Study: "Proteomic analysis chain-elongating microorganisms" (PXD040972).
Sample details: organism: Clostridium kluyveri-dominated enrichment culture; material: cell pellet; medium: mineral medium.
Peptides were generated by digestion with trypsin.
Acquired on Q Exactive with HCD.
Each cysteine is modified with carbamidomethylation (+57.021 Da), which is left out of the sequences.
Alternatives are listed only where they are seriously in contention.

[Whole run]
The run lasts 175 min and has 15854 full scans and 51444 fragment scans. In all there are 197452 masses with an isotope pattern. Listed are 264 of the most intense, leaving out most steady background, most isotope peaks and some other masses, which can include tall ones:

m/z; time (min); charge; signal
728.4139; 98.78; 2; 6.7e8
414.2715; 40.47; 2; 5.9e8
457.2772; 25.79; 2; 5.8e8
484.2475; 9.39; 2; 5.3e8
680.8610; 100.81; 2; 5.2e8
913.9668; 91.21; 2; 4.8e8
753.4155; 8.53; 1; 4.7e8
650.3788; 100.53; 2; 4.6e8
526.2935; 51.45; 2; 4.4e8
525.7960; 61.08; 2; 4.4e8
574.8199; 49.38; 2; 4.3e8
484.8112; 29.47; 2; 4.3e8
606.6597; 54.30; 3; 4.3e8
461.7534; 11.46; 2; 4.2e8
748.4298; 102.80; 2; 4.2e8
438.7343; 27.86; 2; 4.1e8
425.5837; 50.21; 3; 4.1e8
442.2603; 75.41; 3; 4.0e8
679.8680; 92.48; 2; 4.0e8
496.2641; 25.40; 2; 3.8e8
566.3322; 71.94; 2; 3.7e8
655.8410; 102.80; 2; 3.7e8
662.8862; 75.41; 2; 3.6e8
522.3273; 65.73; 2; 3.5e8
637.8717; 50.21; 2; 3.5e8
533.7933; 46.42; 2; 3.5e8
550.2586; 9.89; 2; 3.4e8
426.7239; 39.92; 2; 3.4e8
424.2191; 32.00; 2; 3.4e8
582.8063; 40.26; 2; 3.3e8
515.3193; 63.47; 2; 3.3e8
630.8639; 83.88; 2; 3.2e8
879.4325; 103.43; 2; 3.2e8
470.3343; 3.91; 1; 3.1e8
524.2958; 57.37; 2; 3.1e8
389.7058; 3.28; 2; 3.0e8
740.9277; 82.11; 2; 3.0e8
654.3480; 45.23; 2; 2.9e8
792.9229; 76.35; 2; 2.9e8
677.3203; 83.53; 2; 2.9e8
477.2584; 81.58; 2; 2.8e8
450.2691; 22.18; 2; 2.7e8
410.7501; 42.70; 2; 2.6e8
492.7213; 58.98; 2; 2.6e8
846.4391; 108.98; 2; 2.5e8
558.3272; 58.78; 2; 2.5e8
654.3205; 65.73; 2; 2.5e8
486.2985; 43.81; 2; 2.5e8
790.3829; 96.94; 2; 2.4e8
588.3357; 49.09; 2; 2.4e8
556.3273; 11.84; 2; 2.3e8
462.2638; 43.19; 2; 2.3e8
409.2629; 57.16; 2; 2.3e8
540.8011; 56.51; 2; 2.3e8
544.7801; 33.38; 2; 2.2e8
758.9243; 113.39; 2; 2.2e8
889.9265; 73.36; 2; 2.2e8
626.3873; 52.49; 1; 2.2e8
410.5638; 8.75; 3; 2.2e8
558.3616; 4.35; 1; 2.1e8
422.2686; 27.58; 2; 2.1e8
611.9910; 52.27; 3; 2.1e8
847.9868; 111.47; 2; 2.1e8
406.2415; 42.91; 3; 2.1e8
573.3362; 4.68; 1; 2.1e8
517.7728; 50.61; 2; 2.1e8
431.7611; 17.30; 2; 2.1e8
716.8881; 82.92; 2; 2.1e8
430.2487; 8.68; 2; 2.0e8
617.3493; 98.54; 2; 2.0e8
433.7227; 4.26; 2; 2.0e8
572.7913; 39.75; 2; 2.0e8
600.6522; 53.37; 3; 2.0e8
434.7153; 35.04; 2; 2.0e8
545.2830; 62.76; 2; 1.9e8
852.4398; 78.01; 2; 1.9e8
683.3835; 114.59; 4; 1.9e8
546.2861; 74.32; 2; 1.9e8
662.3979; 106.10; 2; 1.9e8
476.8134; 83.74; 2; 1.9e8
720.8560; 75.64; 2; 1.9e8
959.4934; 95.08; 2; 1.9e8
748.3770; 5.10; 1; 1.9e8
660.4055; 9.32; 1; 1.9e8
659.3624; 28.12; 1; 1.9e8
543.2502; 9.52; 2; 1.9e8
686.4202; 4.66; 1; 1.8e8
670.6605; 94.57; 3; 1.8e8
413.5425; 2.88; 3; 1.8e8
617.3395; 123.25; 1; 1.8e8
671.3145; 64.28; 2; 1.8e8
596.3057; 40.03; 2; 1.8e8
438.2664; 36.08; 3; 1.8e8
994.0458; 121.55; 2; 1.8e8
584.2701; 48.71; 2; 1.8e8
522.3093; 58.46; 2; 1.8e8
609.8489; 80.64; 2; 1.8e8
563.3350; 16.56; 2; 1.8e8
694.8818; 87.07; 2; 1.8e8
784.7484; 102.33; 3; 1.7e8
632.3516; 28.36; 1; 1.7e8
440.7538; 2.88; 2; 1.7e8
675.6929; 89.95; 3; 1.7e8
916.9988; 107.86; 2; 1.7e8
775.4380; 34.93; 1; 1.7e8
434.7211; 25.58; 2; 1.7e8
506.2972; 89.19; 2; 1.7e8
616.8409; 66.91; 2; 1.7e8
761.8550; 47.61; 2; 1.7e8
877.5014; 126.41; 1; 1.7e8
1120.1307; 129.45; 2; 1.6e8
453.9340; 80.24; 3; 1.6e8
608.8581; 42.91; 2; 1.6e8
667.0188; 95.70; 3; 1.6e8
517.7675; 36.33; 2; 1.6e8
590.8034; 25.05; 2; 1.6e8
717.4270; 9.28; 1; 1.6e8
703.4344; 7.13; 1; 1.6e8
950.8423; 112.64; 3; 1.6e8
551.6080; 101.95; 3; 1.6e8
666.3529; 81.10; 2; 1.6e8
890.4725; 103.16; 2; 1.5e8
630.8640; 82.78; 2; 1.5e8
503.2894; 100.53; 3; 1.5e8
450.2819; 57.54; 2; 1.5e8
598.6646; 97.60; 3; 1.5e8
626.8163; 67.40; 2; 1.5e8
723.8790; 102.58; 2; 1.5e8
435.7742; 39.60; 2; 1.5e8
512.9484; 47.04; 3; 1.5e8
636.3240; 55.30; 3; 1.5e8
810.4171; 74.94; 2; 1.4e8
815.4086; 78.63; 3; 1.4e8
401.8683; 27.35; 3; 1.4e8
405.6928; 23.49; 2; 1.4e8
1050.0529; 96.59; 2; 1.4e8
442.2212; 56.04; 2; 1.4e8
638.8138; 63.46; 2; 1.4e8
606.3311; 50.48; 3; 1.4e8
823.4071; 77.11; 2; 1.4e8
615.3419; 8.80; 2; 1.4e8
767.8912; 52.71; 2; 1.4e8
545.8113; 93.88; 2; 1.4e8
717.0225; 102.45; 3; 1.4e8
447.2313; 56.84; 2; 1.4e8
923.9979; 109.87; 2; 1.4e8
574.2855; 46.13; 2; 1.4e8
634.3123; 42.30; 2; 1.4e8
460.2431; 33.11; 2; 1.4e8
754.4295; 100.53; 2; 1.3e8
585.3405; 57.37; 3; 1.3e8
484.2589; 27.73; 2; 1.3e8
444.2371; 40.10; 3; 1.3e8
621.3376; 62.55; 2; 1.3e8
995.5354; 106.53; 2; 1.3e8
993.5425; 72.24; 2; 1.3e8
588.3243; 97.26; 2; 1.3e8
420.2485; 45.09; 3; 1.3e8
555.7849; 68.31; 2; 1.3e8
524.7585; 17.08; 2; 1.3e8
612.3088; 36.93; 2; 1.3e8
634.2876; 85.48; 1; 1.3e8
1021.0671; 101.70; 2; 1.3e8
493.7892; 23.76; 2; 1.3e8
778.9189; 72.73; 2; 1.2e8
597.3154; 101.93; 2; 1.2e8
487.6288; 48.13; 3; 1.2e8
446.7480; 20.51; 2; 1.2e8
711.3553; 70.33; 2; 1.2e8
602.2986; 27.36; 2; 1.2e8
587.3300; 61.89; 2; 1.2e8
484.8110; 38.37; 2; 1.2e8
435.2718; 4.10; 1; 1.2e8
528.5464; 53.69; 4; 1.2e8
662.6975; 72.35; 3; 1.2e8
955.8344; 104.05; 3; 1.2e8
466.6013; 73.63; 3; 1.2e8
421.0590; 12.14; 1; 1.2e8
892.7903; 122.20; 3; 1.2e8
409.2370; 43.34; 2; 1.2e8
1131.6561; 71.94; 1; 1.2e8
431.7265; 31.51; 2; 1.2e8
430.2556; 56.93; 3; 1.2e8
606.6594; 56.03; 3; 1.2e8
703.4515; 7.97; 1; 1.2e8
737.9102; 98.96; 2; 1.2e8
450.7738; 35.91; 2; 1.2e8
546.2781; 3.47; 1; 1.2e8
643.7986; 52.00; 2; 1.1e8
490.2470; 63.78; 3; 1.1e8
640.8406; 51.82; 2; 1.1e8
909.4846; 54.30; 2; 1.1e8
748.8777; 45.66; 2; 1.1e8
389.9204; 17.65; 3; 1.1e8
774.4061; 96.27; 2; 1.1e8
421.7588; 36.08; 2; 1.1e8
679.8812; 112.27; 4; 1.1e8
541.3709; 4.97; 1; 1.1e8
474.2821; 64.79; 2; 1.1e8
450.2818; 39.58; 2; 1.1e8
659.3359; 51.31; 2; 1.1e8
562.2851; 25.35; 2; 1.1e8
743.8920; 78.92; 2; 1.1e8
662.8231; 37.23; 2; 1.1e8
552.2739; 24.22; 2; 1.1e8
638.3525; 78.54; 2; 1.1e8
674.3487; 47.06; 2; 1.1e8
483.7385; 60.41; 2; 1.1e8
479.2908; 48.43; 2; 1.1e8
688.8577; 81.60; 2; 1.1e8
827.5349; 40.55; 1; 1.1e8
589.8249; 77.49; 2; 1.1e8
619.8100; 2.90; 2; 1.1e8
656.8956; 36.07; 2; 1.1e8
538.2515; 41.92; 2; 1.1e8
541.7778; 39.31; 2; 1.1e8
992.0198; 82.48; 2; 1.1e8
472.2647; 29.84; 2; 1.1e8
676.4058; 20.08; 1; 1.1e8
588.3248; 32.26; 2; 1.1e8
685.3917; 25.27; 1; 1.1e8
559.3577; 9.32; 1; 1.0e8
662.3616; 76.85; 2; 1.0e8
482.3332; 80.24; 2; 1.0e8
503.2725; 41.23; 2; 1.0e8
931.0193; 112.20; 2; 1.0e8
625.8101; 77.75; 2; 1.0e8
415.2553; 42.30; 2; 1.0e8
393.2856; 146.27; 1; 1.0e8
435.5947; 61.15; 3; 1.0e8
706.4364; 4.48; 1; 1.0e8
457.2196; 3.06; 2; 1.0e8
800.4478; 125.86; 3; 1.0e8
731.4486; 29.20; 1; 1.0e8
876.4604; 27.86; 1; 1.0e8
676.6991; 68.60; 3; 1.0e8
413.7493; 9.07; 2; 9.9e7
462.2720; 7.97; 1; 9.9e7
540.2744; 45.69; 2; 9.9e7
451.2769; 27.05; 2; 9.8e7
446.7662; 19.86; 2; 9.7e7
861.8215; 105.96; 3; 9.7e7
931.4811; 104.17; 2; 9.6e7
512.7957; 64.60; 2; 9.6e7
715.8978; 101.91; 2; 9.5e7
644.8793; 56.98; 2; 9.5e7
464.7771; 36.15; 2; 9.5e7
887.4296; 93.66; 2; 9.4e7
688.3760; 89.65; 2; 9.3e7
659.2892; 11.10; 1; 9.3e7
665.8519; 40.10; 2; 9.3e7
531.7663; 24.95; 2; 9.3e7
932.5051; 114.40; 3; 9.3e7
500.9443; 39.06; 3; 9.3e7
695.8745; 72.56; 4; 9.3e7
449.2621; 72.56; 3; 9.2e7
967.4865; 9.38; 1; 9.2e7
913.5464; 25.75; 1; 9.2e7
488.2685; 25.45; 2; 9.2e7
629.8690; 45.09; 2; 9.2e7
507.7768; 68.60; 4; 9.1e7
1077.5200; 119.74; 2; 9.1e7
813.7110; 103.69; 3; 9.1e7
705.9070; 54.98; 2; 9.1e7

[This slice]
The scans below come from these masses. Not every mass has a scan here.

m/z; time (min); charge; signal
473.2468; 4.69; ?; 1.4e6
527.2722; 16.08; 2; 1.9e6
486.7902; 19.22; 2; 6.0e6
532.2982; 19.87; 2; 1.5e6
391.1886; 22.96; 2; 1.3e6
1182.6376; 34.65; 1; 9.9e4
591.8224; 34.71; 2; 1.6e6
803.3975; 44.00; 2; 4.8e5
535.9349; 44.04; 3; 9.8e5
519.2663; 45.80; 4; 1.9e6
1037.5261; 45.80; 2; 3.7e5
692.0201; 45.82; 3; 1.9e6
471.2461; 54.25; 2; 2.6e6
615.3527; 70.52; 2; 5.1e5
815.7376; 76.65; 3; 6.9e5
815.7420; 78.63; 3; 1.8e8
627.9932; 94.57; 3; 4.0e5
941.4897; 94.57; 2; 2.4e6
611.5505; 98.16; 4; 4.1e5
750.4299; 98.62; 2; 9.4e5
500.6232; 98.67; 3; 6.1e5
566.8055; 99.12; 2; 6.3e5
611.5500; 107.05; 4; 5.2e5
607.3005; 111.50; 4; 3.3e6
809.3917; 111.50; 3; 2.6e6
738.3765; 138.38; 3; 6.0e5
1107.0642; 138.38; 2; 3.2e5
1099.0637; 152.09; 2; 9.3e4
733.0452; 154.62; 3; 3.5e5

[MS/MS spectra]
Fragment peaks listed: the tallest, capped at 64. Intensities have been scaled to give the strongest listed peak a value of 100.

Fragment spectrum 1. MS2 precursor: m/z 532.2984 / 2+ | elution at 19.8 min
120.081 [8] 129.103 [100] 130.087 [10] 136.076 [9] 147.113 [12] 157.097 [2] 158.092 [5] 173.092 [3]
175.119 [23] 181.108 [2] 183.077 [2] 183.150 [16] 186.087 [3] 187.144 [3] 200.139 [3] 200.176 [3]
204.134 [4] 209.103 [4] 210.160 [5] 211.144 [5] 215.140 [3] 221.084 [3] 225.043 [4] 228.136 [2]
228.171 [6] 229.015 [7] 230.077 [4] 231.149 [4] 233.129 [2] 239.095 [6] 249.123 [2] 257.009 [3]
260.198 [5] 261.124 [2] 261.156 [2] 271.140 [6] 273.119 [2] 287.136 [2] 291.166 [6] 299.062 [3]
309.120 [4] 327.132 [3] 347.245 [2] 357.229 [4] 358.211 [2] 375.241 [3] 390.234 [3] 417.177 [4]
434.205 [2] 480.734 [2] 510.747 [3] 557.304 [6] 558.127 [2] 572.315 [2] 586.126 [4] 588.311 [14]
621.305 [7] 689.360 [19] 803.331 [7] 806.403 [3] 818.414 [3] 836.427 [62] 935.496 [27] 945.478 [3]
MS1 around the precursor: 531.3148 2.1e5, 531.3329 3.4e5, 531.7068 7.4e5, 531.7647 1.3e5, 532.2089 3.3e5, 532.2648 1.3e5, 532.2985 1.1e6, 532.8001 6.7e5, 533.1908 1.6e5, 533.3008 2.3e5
Call: KVFTGQIDR - secure, 99%
Fragment matches: 175.119 = y1; 588.311 = y5; 689.360 = y6; 836.427 = y7; 935.496 = y8; 228.171 = b2; 375.241 = b3; 158.092 = y1-NH3; 273.119 = y2-NH3; 818.414 = y7-H2O; 210.160 = b2-H2O; 211.144 = b2-NH3; 357.229 = b3-H2O; 358.211 = b3-NH3; 200.176 = a2; 347.245 = a3; 287.136 = internal-TGQ; 434.205 = internal-FTGQ; 120.081 = immonium F

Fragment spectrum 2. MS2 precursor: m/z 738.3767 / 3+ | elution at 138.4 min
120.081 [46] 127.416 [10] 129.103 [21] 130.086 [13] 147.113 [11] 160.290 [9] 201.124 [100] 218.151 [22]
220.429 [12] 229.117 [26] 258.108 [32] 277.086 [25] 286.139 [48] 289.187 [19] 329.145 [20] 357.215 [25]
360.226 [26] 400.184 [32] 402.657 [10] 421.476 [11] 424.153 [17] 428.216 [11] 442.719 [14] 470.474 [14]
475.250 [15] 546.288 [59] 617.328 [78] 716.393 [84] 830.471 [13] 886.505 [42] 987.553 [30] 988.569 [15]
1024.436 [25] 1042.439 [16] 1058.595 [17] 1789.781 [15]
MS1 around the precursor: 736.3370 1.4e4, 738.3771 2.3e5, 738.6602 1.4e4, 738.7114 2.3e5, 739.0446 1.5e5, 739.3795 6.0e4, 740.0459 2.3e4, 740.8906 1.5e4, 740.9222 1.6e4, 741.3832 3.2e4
Call: DLGVM(+15.99)EFFSIATGIVAADAAAK - secure, 99%
Fragment matches: 147.113 = y1; 218.151 = y2; 289.187 = y3; 360.226 = y4; 475.250 = y5; 546.288 = y6; 617.328 = y7; 716.393 = y8; 886.505 = y10; 987.553 = y11; 1058.595 = y12; 229.117 = b2; 286.139 = b3; 1042.439 = b9; 129.103 = y1-H2O; 130.086 = y1-NH3; 1024.436 = b9-H2O; 201.124 = a2; 258.108 = internal-AAD; 277.086 = internal-M(+15.99)E; 329.145 = internal-AADA; 424.153 = internal-M(+15.99)EF; 120.081 = immonium F

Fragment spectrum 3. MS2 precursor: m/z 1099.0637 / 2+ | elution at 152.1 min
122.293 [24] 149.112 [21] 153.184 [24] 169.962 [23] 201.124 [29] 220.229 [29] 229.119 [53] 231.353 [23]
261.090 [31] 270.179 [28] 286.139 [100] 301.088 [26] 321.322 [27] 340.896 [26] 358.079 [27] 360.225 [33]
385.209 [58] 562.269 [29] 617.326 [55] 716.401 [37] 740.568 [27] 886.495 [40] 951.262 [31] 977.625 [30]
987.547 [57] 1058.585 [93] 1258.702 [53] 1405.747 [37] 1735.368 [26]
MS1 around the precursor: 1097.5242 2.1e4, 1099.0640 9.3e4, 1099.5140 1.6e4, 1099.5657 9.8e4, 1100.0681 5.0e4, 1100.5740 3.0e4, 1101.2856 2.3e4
Against scan 2, this peptide measures about 16.00 Da lighter. Shared peaks include scan 2's b2, b3, y4, y7, y8, y10, y11 and y12.
Call: DLGVMEFFSIATGIVAADAAAK - secure, 99%
Fragment matches: 360.225 = y4; 617.326 = y7; 716.401 = y8; 886.495 = y10; 987.547 = y11; 1058.585 = y12; 1258.702 = y14; 229.119 = b2; 286.139 = b3; 385.209 = b4; 201.124 = a2; 261.090 = internal-ME

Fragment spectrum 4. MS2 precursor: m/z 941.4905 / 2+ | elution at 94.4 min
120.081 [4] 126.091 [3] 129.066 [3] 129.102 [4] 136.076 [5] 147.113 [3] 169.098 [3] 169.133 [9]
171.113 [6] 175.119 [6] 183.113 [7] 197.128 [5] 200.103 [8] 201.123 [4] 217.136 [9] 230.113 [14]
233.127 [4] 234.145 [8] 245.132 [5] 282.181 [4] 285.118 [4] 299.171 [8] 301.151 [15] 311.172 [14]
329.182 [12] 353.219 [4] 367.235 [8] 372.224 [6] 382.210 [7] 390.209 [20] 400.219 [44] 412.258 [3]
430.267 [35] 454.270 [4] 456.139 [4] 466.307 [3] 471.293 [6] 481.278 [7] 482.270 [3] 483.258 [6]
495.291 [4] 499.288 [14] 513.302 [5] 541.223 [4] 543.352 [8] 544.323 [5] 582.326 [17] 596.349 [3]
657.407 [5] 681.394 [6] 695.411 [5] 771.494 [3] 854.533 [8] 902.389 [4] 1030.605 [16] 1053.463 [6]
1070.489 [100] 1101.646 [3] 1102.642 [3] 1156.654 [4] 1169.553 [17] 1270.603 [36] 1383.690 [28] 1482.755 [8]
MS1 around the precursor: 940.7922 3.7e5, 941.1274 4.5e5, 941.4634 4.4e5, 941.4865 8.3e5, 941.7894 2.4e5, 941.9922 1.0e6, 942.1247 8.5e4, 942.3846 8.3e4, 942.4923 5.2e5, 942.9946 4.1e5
Call: VTQAVITVPAYFSDSQR - secure, 99%
Fragment matches: 175.119 = y1; 390.209 = y3; 1070.489 = y9; 1169.553 = y10; 1270.603 = y11; 1383.690 = y12; 1482.755 = y13; 201.123 = b2; 329.182 = b3; 400.219 = b4; 499.288 = b5; 1053.463 = y9-NH3; 183.113 = b2-H2O; 311.172 = b3-H2O; 382.210 = b4-H2O; 481.278 = b5-H2O; 695.411 = b7-H2O; 372.224 = a4; 471.293 = a5; 169.098 = internal-PA; 169.133 = internal-VP-CO; 171.113 = internal-AV; 197.128 = internal-VP; 200.103 = internal-QA; 230.113 = internal-TQ; 299.171 = internal-QAV; 301.151 = internal-TQA; 412.258 = internal-QAVI; 120.081 = immonium F; 136.076 = immonium Y

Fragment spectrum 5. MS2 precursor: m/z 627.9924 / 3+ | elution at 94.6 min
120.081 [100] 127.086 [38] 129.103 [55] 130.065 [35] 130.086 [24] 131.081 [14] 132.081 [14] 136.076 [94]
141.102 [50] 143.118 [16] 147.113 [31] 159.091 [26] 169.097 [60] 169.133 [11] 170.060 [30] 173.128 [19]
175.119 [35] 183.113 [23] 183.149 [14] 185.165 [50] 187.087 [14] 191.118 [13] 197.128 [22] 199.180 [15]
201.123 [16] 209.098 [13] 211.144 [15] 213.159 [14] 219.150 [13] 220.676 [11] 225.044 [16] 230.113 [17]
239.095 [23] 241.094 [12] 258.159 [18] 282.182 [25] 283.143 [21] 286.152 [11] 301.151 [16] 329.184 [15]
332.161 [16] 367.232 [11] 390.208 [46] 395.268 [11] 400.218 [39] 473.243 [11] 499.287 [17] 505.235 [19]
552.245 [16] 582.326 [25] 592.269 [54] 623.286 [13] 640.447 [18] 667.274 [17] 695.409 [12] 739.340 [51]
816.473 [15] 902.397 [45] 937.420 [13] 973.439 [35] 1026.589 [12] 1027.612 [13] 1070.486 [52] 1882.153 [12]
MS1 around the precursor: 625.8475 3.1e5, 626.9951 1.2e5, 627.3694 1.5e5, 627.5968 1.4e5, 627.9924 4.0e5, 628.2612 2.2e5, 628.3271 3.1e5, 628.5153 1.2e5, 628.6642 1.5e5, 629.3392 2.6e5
The same neutral mass as scan 4, at another charge and at about the same time. Shared peaks include scan 4's b2, b3, b4, b5, y1, y3 and y9.
Call: VTQAVITVPAYFSDSQR - secure, 99%
Fragment matches: 175.119 = y1; 390.208 = y3; 505.235 = y4; 592.269 = y5; 739.340 = y6; 902.397 = y7; 973.439 = y8; 1070.486 = y9; 201.123 = b2; 329.184 = b3; 400.218 = b4; 499.287 = b5; 286.152 = y2-NH3; 183.113 = b2-H2O; 695.409 = b7-H2O; 173.128 = a2; 141.102 = internal-PA-CO; 169.097 = internal-PA; 169.133 = internal-VP-CO; 185.165 = internal-VI-CO; 197.128 = internal-VP; 213.159 = internal-VI; 230.113 = internal-TQ; 301.151 = internal-TQA; 332.161 = internal-PAY; 120.081 = immonium F; 136.076 = immonium Y

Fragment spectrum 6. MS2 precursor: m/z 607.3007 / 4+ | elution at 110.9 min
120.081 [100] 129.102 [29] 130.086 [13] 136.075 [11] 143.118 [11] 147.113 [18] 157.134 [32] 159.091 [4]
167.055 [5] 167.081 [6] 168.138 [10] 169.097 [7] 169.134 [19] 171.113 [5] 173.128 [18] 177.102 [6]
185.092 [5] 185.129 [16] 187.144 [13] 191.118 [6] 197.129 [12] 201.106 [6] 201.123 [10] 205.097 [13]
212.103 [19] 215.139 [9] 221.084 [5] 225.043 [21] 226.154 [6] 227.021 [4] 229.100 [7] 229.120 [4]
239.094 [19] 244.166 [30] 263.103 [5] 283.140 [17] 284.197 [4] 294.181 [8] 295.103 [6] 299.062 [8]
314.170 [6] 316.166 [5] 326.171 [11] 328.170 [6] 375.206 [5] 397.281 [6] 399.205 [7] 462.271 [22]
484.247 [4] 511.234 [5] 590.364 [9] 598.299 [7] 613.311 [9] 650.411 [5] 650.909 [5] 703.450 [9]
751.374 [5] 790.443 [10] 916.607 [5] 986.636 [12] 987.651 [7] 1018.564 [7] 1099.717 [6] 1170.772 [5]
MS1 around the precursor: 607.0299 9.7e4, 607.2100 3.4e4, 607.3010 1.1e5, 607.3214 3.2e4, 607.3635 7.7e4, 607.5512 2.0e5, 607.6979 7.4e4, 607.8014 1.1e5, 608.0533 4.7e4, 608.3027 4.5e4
Call: AIMPNAPMVAVFDTAFHHTMPK - probable, 90%
Fragment matches: 147.113 = y1; 244.166 = y2; 375.206 = y3; 613.311 = y5; 751.374 = y13 2+; 185.129 = b2; 316.166 = b3; 598.299 = b6; 129.102 = y1-H2O; 130.086 = y1-NH3; 226.154 = y2-H2O; 157.134 = a2; 283.140 = internal-PNA; 328.170 = internal-PMV; 399.205 = internal-APMV; 511.234 = internal-PNAPM; 120.081 = immonium F

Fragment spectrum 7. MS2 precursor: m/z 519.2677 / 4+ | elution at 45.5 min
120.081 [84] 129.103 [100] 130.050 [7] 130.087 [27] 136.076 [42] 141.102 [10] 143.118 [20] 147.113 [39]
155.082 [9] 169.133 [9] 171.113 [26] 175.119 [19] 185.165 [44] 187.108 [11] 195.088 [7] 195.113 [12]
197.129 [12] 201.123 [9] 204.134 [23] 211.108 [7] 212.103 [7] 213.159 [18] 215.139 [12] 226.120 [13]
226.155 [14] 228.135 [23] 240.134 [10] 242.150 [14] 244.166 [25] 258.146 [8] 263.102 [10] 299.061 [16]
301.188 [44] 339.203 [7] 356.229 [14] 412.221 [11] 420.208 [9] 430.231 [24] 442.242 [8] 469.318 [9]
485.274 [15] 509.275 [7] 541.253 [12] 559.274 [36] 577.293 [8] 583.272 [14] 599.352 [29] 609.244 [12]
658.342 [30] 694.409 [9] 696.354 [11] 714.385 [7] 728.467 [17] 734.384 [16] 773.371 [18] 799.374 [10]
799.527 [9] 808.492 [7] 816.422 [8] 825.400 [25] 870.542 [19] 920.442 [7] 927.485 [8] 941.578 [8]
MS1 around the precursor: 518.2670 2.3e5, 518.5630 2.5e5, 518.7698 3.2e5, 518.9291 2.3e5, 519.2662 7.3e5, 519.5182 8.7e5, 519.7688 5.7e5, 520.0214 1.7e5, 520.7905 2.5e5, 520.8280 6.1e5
Call: KNLEEGQKVQFDVEEGPK - secure, 99%
Fragment matches: 147.113 = y1; 244.166 = y2; 301.188 = y3; 430.231 = y4; 559.274 = y5; 658.342 = y6; 773.371 = y7; 920.442 = y8; 356.229 = b3; 485.274 = b4; 927.485 = b8; 129.103 = y1-H2O; 130.087 = y1-NH3; 226.155 = y2-H2O; 412.221 = y4-H2O; 226.120 = b2-NH3; 339.203 = b3-NH3; 120.081 = immonium F

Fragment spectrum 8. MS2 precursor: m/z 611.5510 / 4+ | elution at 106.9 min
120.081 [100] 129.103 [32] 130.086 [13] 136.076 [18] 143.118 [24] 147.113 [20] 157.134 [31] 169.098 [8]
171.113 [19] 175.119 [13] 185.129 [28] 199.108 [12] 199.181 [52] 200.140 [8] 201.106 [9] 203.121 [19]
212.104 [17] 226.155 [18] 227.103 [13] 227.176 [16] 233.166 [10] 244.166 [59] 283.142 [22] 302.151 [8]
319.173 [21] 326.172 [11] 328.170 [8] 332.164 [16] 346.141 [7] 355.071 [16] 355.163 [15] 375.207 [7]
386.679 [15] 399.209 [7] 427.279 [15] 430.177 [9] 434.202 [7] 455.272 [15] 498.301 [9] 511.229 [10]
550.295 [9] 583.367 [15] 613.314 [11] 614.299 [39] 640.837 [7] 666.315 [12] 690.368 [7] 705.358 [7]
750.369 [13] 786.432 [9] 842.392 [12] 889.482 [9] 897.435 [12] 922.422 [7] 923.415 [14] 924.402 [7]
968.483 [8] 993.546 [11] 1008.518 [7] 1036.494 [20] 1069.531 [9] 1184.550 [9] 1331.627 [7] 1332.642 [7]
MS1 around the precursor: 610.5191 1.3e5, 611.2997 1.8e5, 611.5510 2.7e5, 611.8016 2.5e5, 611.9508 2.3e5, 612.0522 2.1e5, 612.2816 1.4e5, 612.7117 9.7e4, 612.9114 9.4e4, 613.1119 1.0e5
Call: AIM(+15.99)PNAPMVAVFDTAFHHTMPK via the M+1 peak - secure, 99%
Fragment matches: 147.113 = y1; 244.166 = y2; 375.207 = y3; 613.314 = y5; 750.369 = y6; 897.435 = y7; 968.483 = y8; 1069.531 = y9; 1184.550 = y10; 1331.627 = y11; 666.315 = y11 2+; 185.129 = b2; 332.164 = b3; 614.299 = b6; 842.392 = b8; 129.103 = y1-H2O; 130.086 = y1-NH3; 226.155 = y2-H2O; 550.295 = b6-CH4SO; 157.134 = a2; 283.142 = internal-PNA; 328.170 = internal-PMV; 399.209 = internal-APMV; 430.177 = internal-M(+15.99)PNA; 120.081 = immonium F

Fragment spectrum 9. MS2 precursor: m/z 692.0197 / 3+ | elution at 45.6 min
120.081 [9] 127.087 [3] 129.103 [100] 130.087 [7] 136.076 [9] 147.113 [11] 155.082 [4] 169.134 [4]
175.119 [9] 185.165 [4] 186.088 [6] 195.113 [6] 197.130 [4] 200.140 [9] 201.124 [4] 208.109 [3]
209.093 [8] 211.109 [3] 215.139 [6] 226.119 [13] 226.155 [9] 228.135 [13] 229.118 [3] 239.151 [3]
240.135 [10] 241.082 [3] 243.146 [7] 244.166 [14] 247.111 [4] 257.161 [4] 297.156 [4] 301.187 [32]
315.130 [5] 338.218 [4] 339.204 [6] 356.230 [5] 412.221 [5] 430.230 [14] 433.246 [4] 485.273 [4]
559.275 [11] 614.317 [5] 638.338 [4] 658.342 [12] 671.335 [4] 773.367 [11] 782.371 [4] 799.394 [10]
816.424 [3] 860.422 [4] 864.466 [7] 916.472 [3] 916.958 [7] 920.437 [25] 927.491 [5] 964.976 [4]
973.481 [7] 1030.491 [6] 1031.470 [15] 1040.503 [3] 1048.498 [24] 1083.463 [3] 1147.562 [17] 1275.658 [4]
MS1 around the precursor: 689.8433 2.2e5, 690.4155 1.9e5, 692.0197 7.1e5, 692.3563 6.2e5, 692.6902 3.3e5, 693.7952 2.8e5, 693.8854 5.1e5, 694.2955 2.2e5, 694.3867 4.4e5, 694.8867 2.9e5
Same neutral mass as scan 7, in a different charge state and at about the same time. The peaks in common include that scan's y1, y2, y3, y4, y5, y6, y7 and y8.
Call: KNLEEGQKVQFDVEEGPK - secure, 99%
Fragment matches: 147.113 = y1; 244.166 = y2; 301.187 = y3; 430.230 = y4; 559.275 = y5; 658.342 = y6; 773.367 = y7; 920.437 = y8; 1048.498 = y9; 1147.562 = y10; 1275.658 = y11; 638.338 = y11 2+; 973.481 = y17 2+; 243.146 = b2; 356.230 = b3; 485.273 = b4; 614.317 = b5; 671.335 = b6; 799.394 = b7; 927.491 = b8; 129.103 = y1-H2O; 130.087 = y1-NH3; 226.155 = y2-H2O; 412.221 = y4-H2O; 1030.491 = y9-H2O; 1031.470 = y9-NH3; 964.976 = y17-NH3 2+; 226.119 = b2-NH3; 338.218 = b3-H2O; 339.204 = b3-NH3; 782.371 = b7-NH3; 127.087 = internal-GP-CO; 155.082 = internal-GP; 186.088 = internal-GQ; 200.140 = internal-NL-CO; 201.124 = internal-VE-CO; 211.109 = internal-VE-H2O; 228.135 = internal-NL; 229.118 = internal-VE; 257.161 = internal-QK; 315.130 = internal-EGQ; 120.081 = immonium F

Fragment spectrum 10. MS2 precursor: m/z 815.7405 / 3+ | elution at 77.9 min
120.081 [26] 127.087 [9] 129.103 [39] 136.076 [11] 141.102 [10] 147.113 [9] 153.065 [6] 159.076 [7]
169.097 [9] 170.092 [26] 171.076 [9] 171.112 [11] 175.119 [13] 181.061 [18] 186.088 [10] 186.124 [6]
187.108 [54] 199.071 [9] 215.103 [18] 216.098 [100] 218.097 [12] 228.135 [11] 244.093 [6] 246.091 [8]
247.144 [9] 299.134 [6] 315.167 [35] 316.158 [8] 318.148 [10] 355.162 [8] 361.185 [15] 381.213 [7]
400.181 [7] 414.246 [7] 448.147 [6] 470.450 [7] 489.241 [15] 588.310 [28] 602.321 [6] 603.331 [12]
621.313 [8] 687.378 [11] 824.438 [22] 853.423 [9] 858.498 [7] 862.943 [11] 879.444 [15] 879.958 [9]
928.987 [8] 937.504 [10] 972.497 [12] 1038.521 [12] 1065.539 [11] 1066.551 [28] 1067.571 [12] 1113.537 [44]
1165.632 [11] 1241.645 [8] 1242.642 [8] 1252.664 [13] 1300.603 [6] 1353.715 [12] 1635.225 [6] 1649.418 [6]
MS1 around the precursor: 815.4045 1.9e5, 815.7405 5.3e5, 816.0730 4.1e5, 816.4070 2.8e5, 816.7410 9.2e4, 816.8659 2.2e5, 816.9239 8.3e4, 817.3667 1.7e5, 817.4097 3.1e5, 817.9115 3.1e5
Call: SQVFSTAADGQTSVEIHVVQGER - secure, 99%
Fragment matches: 175.119 = y1; 361.185 = y3; 489.241 = y4; 588.310 = y5; 687.378 = y6; 824.438 = y7; 1165.632 = y10; 1252.664 = y11; 1353.715 = y12; 216.098 = b2; 315.167 = b3; 199.071 = b2-NH3; 244.093 = internal-ADG; 120.081 = immonium F

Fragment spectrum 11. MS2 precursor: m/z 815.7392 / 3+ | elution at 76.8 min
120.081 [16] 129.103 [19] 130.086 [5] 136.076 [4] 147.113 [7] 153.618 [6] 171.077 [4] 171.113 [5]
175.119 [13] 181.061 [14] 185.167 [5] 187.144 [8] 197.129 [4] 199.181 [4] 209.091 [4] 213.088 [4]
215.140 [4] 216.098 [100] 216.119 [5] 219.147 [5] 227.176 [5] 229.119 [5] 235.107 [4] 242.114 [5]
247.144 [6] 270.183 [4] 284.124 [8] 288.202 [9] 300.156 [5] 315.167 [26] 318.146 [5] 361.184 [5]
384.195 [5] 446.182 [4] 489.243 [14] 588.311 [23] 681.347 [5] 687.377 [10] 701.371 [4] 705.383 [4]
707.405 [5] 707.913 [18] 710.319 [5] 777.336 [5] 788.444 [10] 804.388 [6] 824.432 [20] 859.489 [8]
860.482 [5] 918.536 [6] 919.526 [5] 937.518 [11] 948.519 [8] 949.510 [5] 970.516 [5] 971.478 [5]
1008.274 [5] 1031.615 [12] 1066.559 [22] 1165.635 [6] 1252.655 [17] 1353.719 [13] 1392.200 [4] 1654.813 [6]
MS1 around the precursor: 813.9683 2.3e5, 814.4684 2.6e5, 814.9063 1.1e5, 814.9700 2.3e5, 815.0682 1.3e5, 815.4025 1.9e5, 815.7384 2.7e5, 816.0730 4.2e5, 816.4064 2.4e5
Same precursor as scan 10. Shared peaks include scan 10's y3, y4, y5, y6, y7, y10, y11 and y12.
Call: SQVFSTAADGQTSVEIHVVQGER - secure, 99%
Fragment matches: 175.119 = y1; 361.184 = y3; 489.243 = y4; 588.311 = y5; 687.377 = y6; 824.432 = y7; 937.518 = y8; 1066.559 = y9; 1165.635 = y10; 1252.655 = y11; 1353.719 = y12; 216.098 = b2; 315.167 = b3; 919.526 = y8-H2O; 219.147 = internal-VF-CO; 229.119 = internal-VE; 235.107 = internal-FS; 247.144 = internal-VF; 120.081 = immonium F

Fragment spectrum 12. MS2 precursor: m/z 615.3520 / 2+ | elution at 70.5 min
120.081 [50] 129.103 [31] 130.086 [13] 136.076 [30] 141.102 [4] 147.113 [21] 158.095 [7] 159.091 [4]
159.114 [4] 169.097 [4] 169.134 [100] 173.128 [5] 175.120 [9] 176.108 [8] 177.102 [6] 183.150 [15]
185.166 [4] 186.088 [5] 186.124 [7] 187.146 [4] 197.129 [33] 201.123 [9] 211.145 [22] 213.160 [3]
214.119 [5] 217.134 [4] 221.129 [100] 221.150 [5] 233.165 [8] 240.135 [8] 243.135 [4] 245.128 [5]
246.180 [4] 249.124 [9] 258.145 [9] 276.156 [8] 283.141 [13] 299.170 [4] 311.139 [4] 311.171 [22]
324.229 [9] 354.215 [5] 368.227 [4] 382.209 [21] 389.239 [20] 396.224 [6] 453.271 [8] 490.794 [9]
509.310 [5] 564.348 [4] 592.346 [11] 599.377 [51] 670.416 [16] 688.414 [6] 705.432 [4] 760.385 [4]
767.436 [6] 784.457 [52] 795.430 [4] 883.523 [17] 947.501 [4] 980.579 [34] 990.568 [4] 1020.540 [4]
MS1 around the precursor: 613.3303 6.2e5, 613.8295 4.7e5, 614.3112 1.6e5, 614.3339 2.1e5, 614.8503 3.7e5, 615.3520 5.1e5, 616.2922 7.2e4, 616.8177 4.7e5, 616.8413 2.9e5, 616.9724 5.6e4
Call: TFPVNAPIIEK via the M+1 peak - secure, 99%
Fragment matches: 147.113 = y1; 276.156 = y2; 389.239 = y3; 599.377 = y5; 670.416 = y6; 784.457 = y7; 883.523 = y8; 980.579 = y9; 490.794 = y9 2+; 249.124 = b2; 129.103 = y1-H2O; 130.086 = y1-NH3; 258.145 = y2-H2O; 767.436 = y7-NH3; 221.129 = a2; 141.102 = internal-AP-CO; 169.097 = internal-AP; 169.134 = internal-PV-CO; 183.150 = internal-PI-CO; 186.088 = internal-NA; 186.124 = internal-VN-CO; 197.129 = internal-PV; 211.145 = internal-PI; 214.119 = internal-VN; 217.134 = internal-FP-CO; 243.135 = internal-IE; 245.128 = internal-FP; 283.141 = internal-NAP; 311.171 = internal-PVN; 324.229 = internal-PII; 382.209 = internal-PVNA; 396.224 = internal-NAPI; 453.271 = internal-PIIE; 592.346 = internal-PVNAPI; 120.081 = immonium F

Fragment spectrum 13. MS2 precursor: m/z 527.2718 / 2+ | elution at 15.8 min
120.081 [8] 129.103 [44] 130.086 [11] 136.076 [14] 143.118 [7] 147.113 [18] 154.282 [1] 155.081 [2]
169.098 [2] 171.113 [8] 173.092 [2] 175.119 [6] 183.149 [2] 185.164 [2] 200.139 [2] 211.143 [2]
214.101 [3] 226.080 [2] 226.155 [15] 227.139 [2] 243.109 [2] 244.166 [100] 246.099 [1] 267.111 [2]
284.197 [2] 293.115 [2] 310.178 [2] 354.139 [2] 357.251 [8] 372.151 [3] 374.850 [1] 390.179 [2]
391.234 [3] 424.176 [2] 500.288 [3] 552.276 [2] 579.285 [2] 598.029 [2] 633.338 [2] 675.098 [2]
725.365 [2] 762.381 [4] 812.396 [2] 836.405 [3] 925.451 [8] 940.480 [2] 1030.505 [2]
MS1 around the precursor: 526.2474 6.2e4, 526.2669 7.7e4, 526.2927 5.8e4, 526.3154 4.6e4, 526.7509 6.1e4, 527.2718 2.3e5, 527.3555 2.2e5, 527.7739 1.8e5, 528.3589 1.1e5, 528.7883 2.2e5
Call: KYENQFPK - secure, 99%
Fragment matches: 147.113 = y1; 244.166 = y2; 391.234 = y3; 633.338 = y5; 762.381 = y6; 925.451 = y7; 129.103 = y1-H2O; 130.086 = y1-NH3; 226.155 = y2-H2O; 227.139 = y2-NH3; 243.109 = internal-NQ; 293.115 = internal-YE; 354.139 = internal-ENQ-H2O; 372.151 = internal-ENQ; 390.179 = internal-NQF; 120.081 = immonium F; 136.076 = immonium Y

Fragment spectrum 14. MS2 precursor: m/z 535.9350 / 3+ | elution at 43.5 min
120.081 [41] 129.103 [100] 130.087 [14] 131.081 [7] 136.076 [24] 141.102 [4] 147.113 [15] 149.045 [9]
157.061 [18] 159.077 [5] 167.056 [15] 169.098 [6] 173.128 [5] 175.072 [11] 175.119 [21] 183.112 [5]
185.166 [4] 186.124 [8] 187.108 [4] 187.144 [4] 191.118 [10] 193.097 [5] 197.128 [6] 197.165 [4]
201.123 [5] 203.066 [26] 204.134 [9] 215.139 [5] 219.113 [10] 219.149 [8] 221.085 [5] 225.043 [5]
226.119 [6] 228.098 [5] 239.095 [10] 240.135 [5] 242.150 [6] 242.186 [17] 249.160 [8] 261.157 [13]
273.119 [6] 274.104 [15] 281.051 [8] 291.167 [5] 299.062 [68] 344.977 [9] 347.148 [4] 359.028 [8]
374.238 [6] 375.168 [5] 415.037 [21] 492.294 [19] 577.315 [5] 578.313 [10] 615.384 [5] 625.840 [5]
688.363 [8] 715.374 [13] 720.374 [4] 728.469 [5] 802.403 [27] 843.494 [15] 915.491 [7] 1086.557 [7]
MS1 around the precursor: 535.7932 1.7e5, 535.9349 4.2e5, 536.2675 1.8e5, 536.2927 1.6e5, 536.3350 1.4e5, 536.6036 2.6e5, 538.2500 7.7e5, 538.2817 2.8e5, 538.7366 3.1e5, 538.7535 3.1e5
Call: SDAFVSANVHSSISGK - secure, 99%
Fragment matches: 147.113 = y1; 204.134 = y2; 291.167 = y3; 578.313 = y6; 715.374 = y7; 1086.557 = y11; 203.066 = b2; 274.104 = b3; 129.103 = y1-H2O; 130.087 = y1-NH3; 186.124 = y2-H2O; 187.108 = y2-NH3; 175.072 = a2; 273.119 = internal-SAN; 120.081 = immonium F

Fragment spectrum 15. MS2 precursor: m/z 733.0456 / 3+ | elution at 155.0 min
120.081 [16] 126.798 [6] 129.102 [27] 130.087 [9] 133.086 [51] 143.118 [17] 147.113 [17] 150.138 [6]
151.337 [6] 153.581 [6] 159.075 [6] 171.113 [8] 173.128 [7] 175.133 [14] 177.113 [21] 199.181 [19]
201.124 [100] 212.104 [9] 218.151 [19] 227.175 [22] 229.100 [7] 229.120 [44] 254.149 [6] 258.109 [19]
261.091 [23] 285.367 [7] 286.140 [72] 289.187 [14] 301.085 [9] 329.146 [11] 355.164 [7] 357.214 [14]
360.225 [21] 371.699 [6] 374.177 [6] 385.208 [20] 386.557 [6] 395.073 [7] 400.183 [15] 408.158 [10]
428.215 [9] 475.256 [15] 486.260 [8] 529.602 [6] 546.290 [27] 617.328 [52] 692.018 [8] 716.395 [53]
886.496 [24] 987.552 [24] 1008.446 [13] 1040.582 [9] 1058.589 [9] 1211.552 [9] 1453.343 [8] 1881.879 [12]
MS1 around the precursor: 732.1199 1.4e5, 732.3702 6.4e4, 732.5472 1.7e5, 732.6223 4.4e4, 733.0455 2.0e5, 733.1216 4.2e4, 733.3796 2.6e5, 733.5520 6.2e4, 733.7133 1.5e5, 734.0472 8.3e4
Same neutral mass as scan 3, in a different charge state, but 3 min later. Shared peaks include scan 3's b3, b4, y4, y7, y8, y10, y11 and y12.
Call: DLGVMEFFSIATGIVAADAAAK - secure, 99%
Fragment matches: 147.113 = y1; 218.151 = y2; 289.187 = y3; 360.225 = y4; 475.256 = y5; 546.290 = y6; 617.328 = y7; 716.395 = y8; 886.496 = y10; 987.552 = y11; 1058.589 = y12; 229.120 = b2; 286.140 = b3; 385.208 = b4; 129.102 = y1-H2O; 130.087 = y1-NH3; 1040.582 = y12-H2O; 1008.446 = b9-H2O; 201.124 = a2; 357.214 = a4; 143.118 = internal-LG-CO; 159.075 = internal-TG; 171.113 = internal-LG; 258.109 = internal-AAD; 261.091 = internal-ME; 329.146 = internal-AADA; 408.158 = internal-MEF; 120.081 = immonium F

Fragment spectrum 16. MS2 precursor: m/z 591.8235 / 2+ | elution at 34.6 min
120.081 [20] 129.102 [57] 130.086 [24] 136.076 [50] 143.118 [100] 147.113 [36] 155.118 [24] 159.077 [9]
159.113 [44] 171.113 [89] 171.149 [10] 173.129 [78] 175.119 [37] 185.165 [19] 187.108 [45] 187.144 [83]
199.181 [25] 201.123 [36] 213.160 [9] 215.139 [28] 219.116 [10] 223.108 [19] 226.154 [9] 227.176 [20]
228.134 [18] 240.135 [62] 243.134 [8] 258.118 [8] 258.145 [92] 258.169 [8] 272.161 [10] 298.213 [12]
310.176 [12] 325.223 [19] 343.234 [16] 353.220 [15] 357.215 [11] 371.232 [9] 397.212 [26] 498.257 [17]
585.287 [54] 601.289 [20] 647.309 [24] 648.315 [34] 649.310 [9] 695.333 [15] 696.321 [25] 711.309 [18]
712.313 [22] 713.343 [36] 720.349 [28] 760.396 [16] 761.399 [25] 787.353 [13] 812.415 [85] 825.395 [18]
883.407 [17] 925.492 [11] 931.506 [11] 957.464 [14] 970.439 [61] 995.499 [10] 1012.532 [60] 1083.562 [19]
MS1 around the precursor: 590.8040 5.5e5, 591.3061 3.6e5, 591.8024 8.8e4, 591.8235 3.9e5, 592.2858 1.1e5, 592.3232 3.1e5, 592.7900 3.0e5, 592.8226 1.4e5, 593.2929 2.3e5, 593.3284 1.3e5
Call: VASIVQSTSYK - secure, 99%
Fragment matches: 147.113 = y1; 310.176 = y2; 397.212 = y3; 498.257 = y4; 585.287 = y5; 713.343 = y6; 812.415 = y7; 925.492 = y8; 1012.532 = y9; 1083.562 = y10; 171.113 = b2; 258.145 = b3; 371.232 = b4; 129.102 = y1-H2O; 130.086 = y1-NH3; 695.333 = y6-H2O; 696.321 = y6-NH3; 995.499 = y9-NH3; 240.135 = b3-H2O; 353.220 = b4-H2O; 143.118 = a2; 343.234 = a4; 159.077 = internal-AS; 173.129 = internal-SI-CO; 185.165 = internal-IV-CO; 201.123 = internal-SI; 213.160 = internal-IV; 228.134 = internal-VQ; 272.161 = internal-ASI; 136.076 = immonium Y

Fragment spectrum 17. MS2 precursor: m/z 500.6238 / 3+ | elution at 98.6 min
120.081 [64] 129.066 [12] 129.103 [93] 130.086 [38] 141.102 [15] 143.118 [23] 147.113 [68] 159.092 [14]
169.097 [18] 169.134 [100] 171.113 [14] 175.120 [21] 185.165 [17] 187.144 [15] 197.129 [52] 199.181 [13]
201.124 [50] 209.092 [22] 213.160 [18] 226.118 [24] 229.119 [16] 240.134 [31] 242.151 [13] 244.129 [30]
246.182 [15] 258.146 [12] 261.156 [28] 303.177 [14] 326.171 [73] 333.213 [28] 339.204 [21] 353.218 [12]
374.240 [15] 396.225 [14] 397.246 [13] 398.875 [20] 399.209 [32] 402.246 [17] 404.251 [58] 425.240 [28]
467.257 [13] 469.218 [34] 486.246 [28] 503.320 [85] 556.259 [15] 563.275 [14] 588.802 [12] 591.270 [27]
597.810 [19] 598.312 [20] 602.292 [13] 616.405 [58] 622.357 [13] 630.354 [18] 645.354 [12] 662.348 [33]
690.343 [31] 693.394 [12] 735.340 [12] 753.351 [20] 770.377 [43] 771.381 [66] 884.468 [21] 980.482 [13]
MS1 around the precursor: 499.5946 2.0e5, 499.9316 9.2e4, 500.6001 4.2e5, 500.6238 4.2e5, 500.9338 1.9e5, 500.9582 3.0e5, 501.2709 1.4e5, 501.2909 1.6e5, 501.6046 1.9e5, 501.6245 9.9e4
Call: KWGNIGDIIVASVK - secure, 99%
Fragment matches: 147.113 = y1; 246.182 = y2; 333.213 = y3; 404.251 = y4; 503.320 = y5; 616.405 = y6; 486.246 = b4; 771.381 = b7; 884.468 = b8; 129.103 = y1-H2O; 130.086 = y1-NH3; 469.218 = b4-NH3; 240.134 = internal-VAS-H2O; 258.146 = internal-VAS; 159.092 = immonium W

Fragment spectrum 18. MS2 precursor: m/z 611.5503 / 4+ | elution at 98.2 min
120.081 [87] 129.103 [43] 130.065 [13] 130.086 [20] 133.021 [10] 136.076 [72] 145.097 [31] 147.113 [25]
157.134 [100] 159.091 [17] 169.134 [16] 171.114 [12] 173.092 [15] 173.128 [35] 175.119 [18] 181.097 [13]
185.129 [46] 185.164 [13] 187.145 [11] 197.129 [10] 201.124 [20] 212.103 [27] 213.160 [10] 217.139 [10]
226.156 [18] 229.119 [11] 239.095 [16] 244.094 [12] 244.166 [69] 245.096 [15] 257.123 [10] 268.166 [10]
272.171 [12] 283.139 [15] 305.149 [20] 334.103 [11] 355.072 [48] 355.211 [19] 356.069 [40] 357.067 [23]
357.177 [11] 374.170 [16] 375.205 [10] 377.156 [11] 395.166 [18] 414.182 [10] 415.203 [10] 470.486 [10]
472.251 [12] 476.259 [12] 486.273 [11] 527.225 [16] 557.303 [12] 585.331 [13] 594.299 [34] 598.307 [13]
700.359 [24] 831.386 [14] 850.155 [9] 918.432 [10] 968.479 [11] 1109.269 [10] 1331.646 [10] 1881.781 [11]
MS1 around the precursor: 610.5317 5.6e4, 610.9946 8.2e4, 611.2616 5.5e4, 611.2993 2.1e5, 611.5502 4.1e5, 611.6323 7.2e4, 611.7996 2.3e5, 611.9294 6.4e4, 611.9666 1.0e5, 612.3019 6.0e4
Call: AIMPNAPM(+15.99)VAVFDTAFHHTMPK via the M+1 peak - probable, 85%
Fragment matches: 147.113 = y1; 244.166 = y2; 375.205 = y3; 476.259 = y4; 968.479 = y8; 357.177 = y9 3+; 1331.646 = y11; 185.129 = b2; 598.307 = b6; 129.103 = y1-H2O; 130.086 = y1-NH3; 226.156 = y2-H2O; 157.134 = a2; 283.139 = internal-PNA; 414.182 = internal-MPNA; 415.203 = internal-APM(+15.99)V; 527.225 = internal-PNAPM(+15.99); 120.081 = immonium F

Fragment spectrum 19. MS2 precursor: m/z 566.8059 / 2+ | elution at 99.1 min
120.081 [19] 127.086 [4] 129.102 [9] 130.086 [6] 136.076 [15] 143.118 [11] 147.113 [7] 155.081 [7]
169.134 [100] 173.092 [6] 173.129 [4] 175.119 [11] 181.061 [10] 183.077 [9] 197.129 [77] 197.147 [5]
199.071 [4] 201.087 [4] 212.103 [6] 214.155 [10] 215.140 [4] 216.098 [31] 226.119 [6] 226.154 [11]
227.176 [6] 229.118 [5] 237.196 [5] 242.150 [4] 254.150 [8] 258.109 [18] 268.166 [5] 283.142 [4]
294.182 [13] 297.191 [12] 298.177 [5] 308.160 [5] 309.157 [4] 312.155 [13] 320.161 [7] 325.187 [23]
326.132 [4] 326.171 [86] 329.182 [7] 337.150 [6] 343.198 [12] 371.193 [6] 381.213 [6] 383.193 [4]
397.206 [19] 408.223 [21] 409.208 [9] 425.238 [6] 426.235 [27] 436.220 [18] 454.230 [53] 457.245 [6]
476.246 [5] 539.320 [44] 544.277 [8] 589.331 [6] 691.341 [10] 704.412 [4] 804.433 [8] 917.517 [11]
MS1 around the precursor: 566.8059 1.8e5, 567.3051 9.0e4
Call: SQLLFSYFK - secure, 99%
Fragment matches: 147.113 = y1; 294.182 = y2; 457.245 = y3; 544.277 = y4; 691.341 = y5; 804.433 = y6; 917.517 = y7; 216.098 = b2; 329.182 = b3; 589.331 = b5; 129.102 = y1-H2O; 130.086 = y1-NH3; 199.071 = b2-NH3; 312.155 = b3-NH3; 425.238 = b4-NH3; 120.081 = immonium F; 136.076 = immonium Y

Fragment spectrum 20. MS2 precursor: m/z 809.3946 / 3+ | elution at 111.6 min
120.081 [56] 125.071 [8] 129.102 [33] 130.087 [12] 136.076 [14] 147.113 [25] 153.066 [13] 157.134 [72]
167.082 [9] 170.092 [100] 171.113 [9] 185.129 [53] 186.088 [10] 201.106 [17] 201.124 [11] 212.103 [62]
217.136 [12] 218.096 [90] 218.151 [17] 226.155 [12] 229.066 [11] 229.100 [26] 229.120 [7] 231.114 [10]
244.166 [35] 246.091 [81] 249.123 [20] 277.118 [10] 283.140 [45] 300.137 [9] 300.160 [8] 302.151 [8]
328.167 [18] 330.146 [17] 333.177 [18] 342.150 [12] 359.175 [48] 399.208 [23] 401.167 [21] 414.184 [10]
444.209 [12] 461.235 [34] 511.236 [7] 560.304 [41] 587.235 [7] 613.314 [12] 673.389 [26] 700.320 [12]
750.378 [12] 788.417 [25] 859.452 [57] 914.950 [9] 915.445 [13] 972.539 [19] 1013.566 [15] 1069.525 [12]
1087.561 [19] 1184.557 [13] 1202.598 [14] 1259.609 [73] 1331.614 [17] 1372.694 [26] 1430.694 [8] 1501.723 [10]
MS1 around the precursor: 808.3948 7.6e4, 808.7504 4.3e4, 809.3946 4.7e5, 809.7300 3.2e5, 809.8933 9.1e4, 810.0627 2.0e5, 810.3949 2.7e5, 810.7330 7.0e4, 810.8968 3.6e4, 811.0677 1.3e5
The same neutral mass as scan 6, at another charge. Shared peaks include scan 6's b2, y1, y2 and y5.
Call: AIMPNAPMVAVFDTAFHHTMPK - probable, 90%
Fragment matches: 147.113 = y1; 244.166 = y2; 613.314 = y5; 750.378 = y6; 1069.525 = y9; 1184.557 = y10; 1331.614 = y11; 1430.694 = y12; 1501.723 = y13; 914.950 = y16 2+; 185.129 = b2; 129.102 = y1-H2O; 130.087 = y1-NH3; 226.155 = y2-H2O; 157.134 = a2; 283.140 = internal-PNA; 300.137 = internal-APM; 302.151 = internal-MVA; 328.167 = internal-PMV; 330.146 = internal-TMP; 399.208 = internal-APMV; 414.184 = internal-MPNA; 511.236 = internal-PNAPM; 120.081 = immonium F; 915.445 = y16 2+ isotope

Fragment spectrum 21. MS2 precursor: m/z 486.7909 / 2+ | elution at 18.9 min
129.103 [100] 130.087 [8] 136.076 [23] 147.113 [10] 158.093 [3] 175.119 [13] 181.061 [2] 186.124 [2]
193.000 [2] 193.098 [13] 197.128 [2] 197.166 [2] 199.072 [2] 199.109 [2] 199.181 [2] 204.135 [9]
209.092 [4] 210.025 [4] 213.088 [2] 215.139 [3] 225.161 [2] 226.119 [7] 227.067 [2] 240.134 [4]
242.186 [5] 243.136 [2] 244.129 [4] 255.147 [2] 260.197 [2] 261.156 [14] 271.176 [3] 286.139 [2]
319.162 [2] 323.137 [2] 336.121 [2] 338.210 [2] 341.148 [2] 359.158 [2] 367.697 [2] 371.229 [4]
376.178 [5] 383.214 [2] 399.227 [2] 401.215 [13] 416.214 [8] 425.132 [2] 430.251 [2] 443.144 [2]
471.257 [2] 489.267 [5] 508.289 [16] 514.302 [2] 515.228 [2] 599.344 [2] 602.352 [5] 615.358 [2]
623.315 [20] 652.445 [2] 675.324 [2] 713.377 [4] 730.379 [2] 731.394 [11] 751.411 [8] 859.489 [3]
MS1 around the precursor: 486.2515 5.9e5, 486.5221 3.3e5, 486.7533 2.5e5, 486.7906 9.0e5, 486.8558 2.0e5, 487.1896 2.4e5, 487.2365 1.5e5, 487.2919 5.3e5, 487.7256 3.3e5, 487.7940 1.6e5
Call: EKLIDNIK - favoured, 80%
Fragment matches: 147.113 = y1; 260.197 = y2; 489.267 = y4; 602.352 = y5; 371.229 = b3; 599.344 = b5; 713.377 = b6; 129.103 = y1-H2O; 130.087 = y1-NH3; 242.186 = y2-H2O; 471.257 = y4-H2O; 240.134 = b2-H2O

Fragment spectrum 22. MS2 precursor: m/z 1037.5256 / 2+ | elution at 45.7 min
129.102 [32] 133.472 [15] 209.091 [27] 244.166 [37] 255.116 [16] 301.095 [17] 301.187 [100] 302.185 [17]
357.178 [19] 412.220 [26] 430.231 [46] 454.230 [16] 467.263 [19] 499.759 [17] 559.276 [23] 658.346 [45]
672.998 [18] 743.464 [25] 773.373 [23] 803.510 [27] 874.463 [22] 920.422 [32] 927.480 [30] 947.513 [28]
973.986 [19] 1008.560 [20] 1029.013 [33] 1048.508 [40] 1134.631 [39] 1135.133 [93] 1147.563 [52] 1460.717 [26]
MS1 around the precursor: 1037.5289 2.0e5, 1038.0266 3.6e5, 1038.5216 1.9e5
The same neutral mass as scan 9, in a different charge state and at about the same time. Recurring here: scan 9's y3, y4, y5, y6, y7, y8, y9 and y10.
Call: KNLEEGQKVQFDVEEGPK - secure, 99%
Fragment matches: 244.166 = y2; 301.187 = y3; 430.231 = y4; 559.276 = y5; 658.346 = y6; 773.373 = y7; 920.422 = y8; 1048.508 = y9; 1147.563 = y10; 1460.717 = y13; 927.480 = b8; 129.102 = y1-H2O; 412.220 = y4-H2O; 467.263 = b4-H2O; 1008.560 = b9-H2O; 1029.013 = parent-NH3 2+; 357.178 = internal-NLE

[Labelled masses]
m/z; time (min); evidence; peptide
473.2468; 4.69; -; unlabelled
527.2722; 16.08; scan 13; KYENQFPK
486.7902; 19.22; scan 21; EKLIDNIK (uncertain)
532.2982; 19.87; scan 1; KVFTGQIDR
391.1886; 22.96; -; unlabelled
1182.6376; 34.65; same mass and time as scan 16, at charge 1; VASIVQSTSYK
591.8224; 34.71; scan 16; VASIVQSTSYK
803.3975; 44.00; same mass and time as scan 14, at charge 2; SDAFVSANVHSSISGK
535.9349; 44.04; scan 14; SDAFVSANVHSSISGK
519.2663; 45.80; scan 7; KNLEEGQKVQFDVEEGPK
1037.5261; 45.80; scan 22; KNLEEGQKVQFDVEEGPK
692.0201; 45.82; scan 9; KNLEEGQKVQFDVEEGPK
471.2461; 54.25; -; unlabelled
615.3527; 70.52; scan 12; TFPVNAPIIEK via the M+1 peak
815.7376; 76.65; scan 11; SQVFSTAADGQTSVEIHVVQGER
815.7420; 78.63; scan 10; SQVFSTAADGQTSVEIHVVQGER
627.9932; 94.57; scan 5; VTQAVITVPAYFSDSQR
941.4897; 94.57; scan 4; VTQAVITVPAYFSDSQR
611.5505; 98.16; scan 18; AIMPNAPM(+15.99)VAVFDTAFHHTMPK via the M+1 peak
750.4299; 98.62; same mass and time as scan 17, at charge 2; KWGNIGDIIVASVK
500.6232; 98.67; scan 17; KWGNIGDIIVASVK
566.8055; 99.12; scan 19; SQLLFSYFK
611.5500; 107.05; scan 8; AIM(+15.99)PNAPMVAVFDTAFHHTMPK via the M+1 peak
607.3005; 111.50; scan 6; AIMPNAPMVAVFDTAFHHTMPK
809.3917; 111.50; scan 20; AIMPNAPMVAVFDTAFHHTMPK
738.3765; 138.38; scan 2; DLGVM(+15.99)EFFSIATGIVAADAAAK
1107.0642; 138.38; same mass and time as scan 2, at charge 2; DLGVM(+15.99)EFFSIATGIVAADAAAK
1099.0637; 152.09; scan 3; DLGVMEFFSIATGIVAADAAAK
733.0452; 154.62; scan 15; DLGVMEFFSIATGIVAADAAAK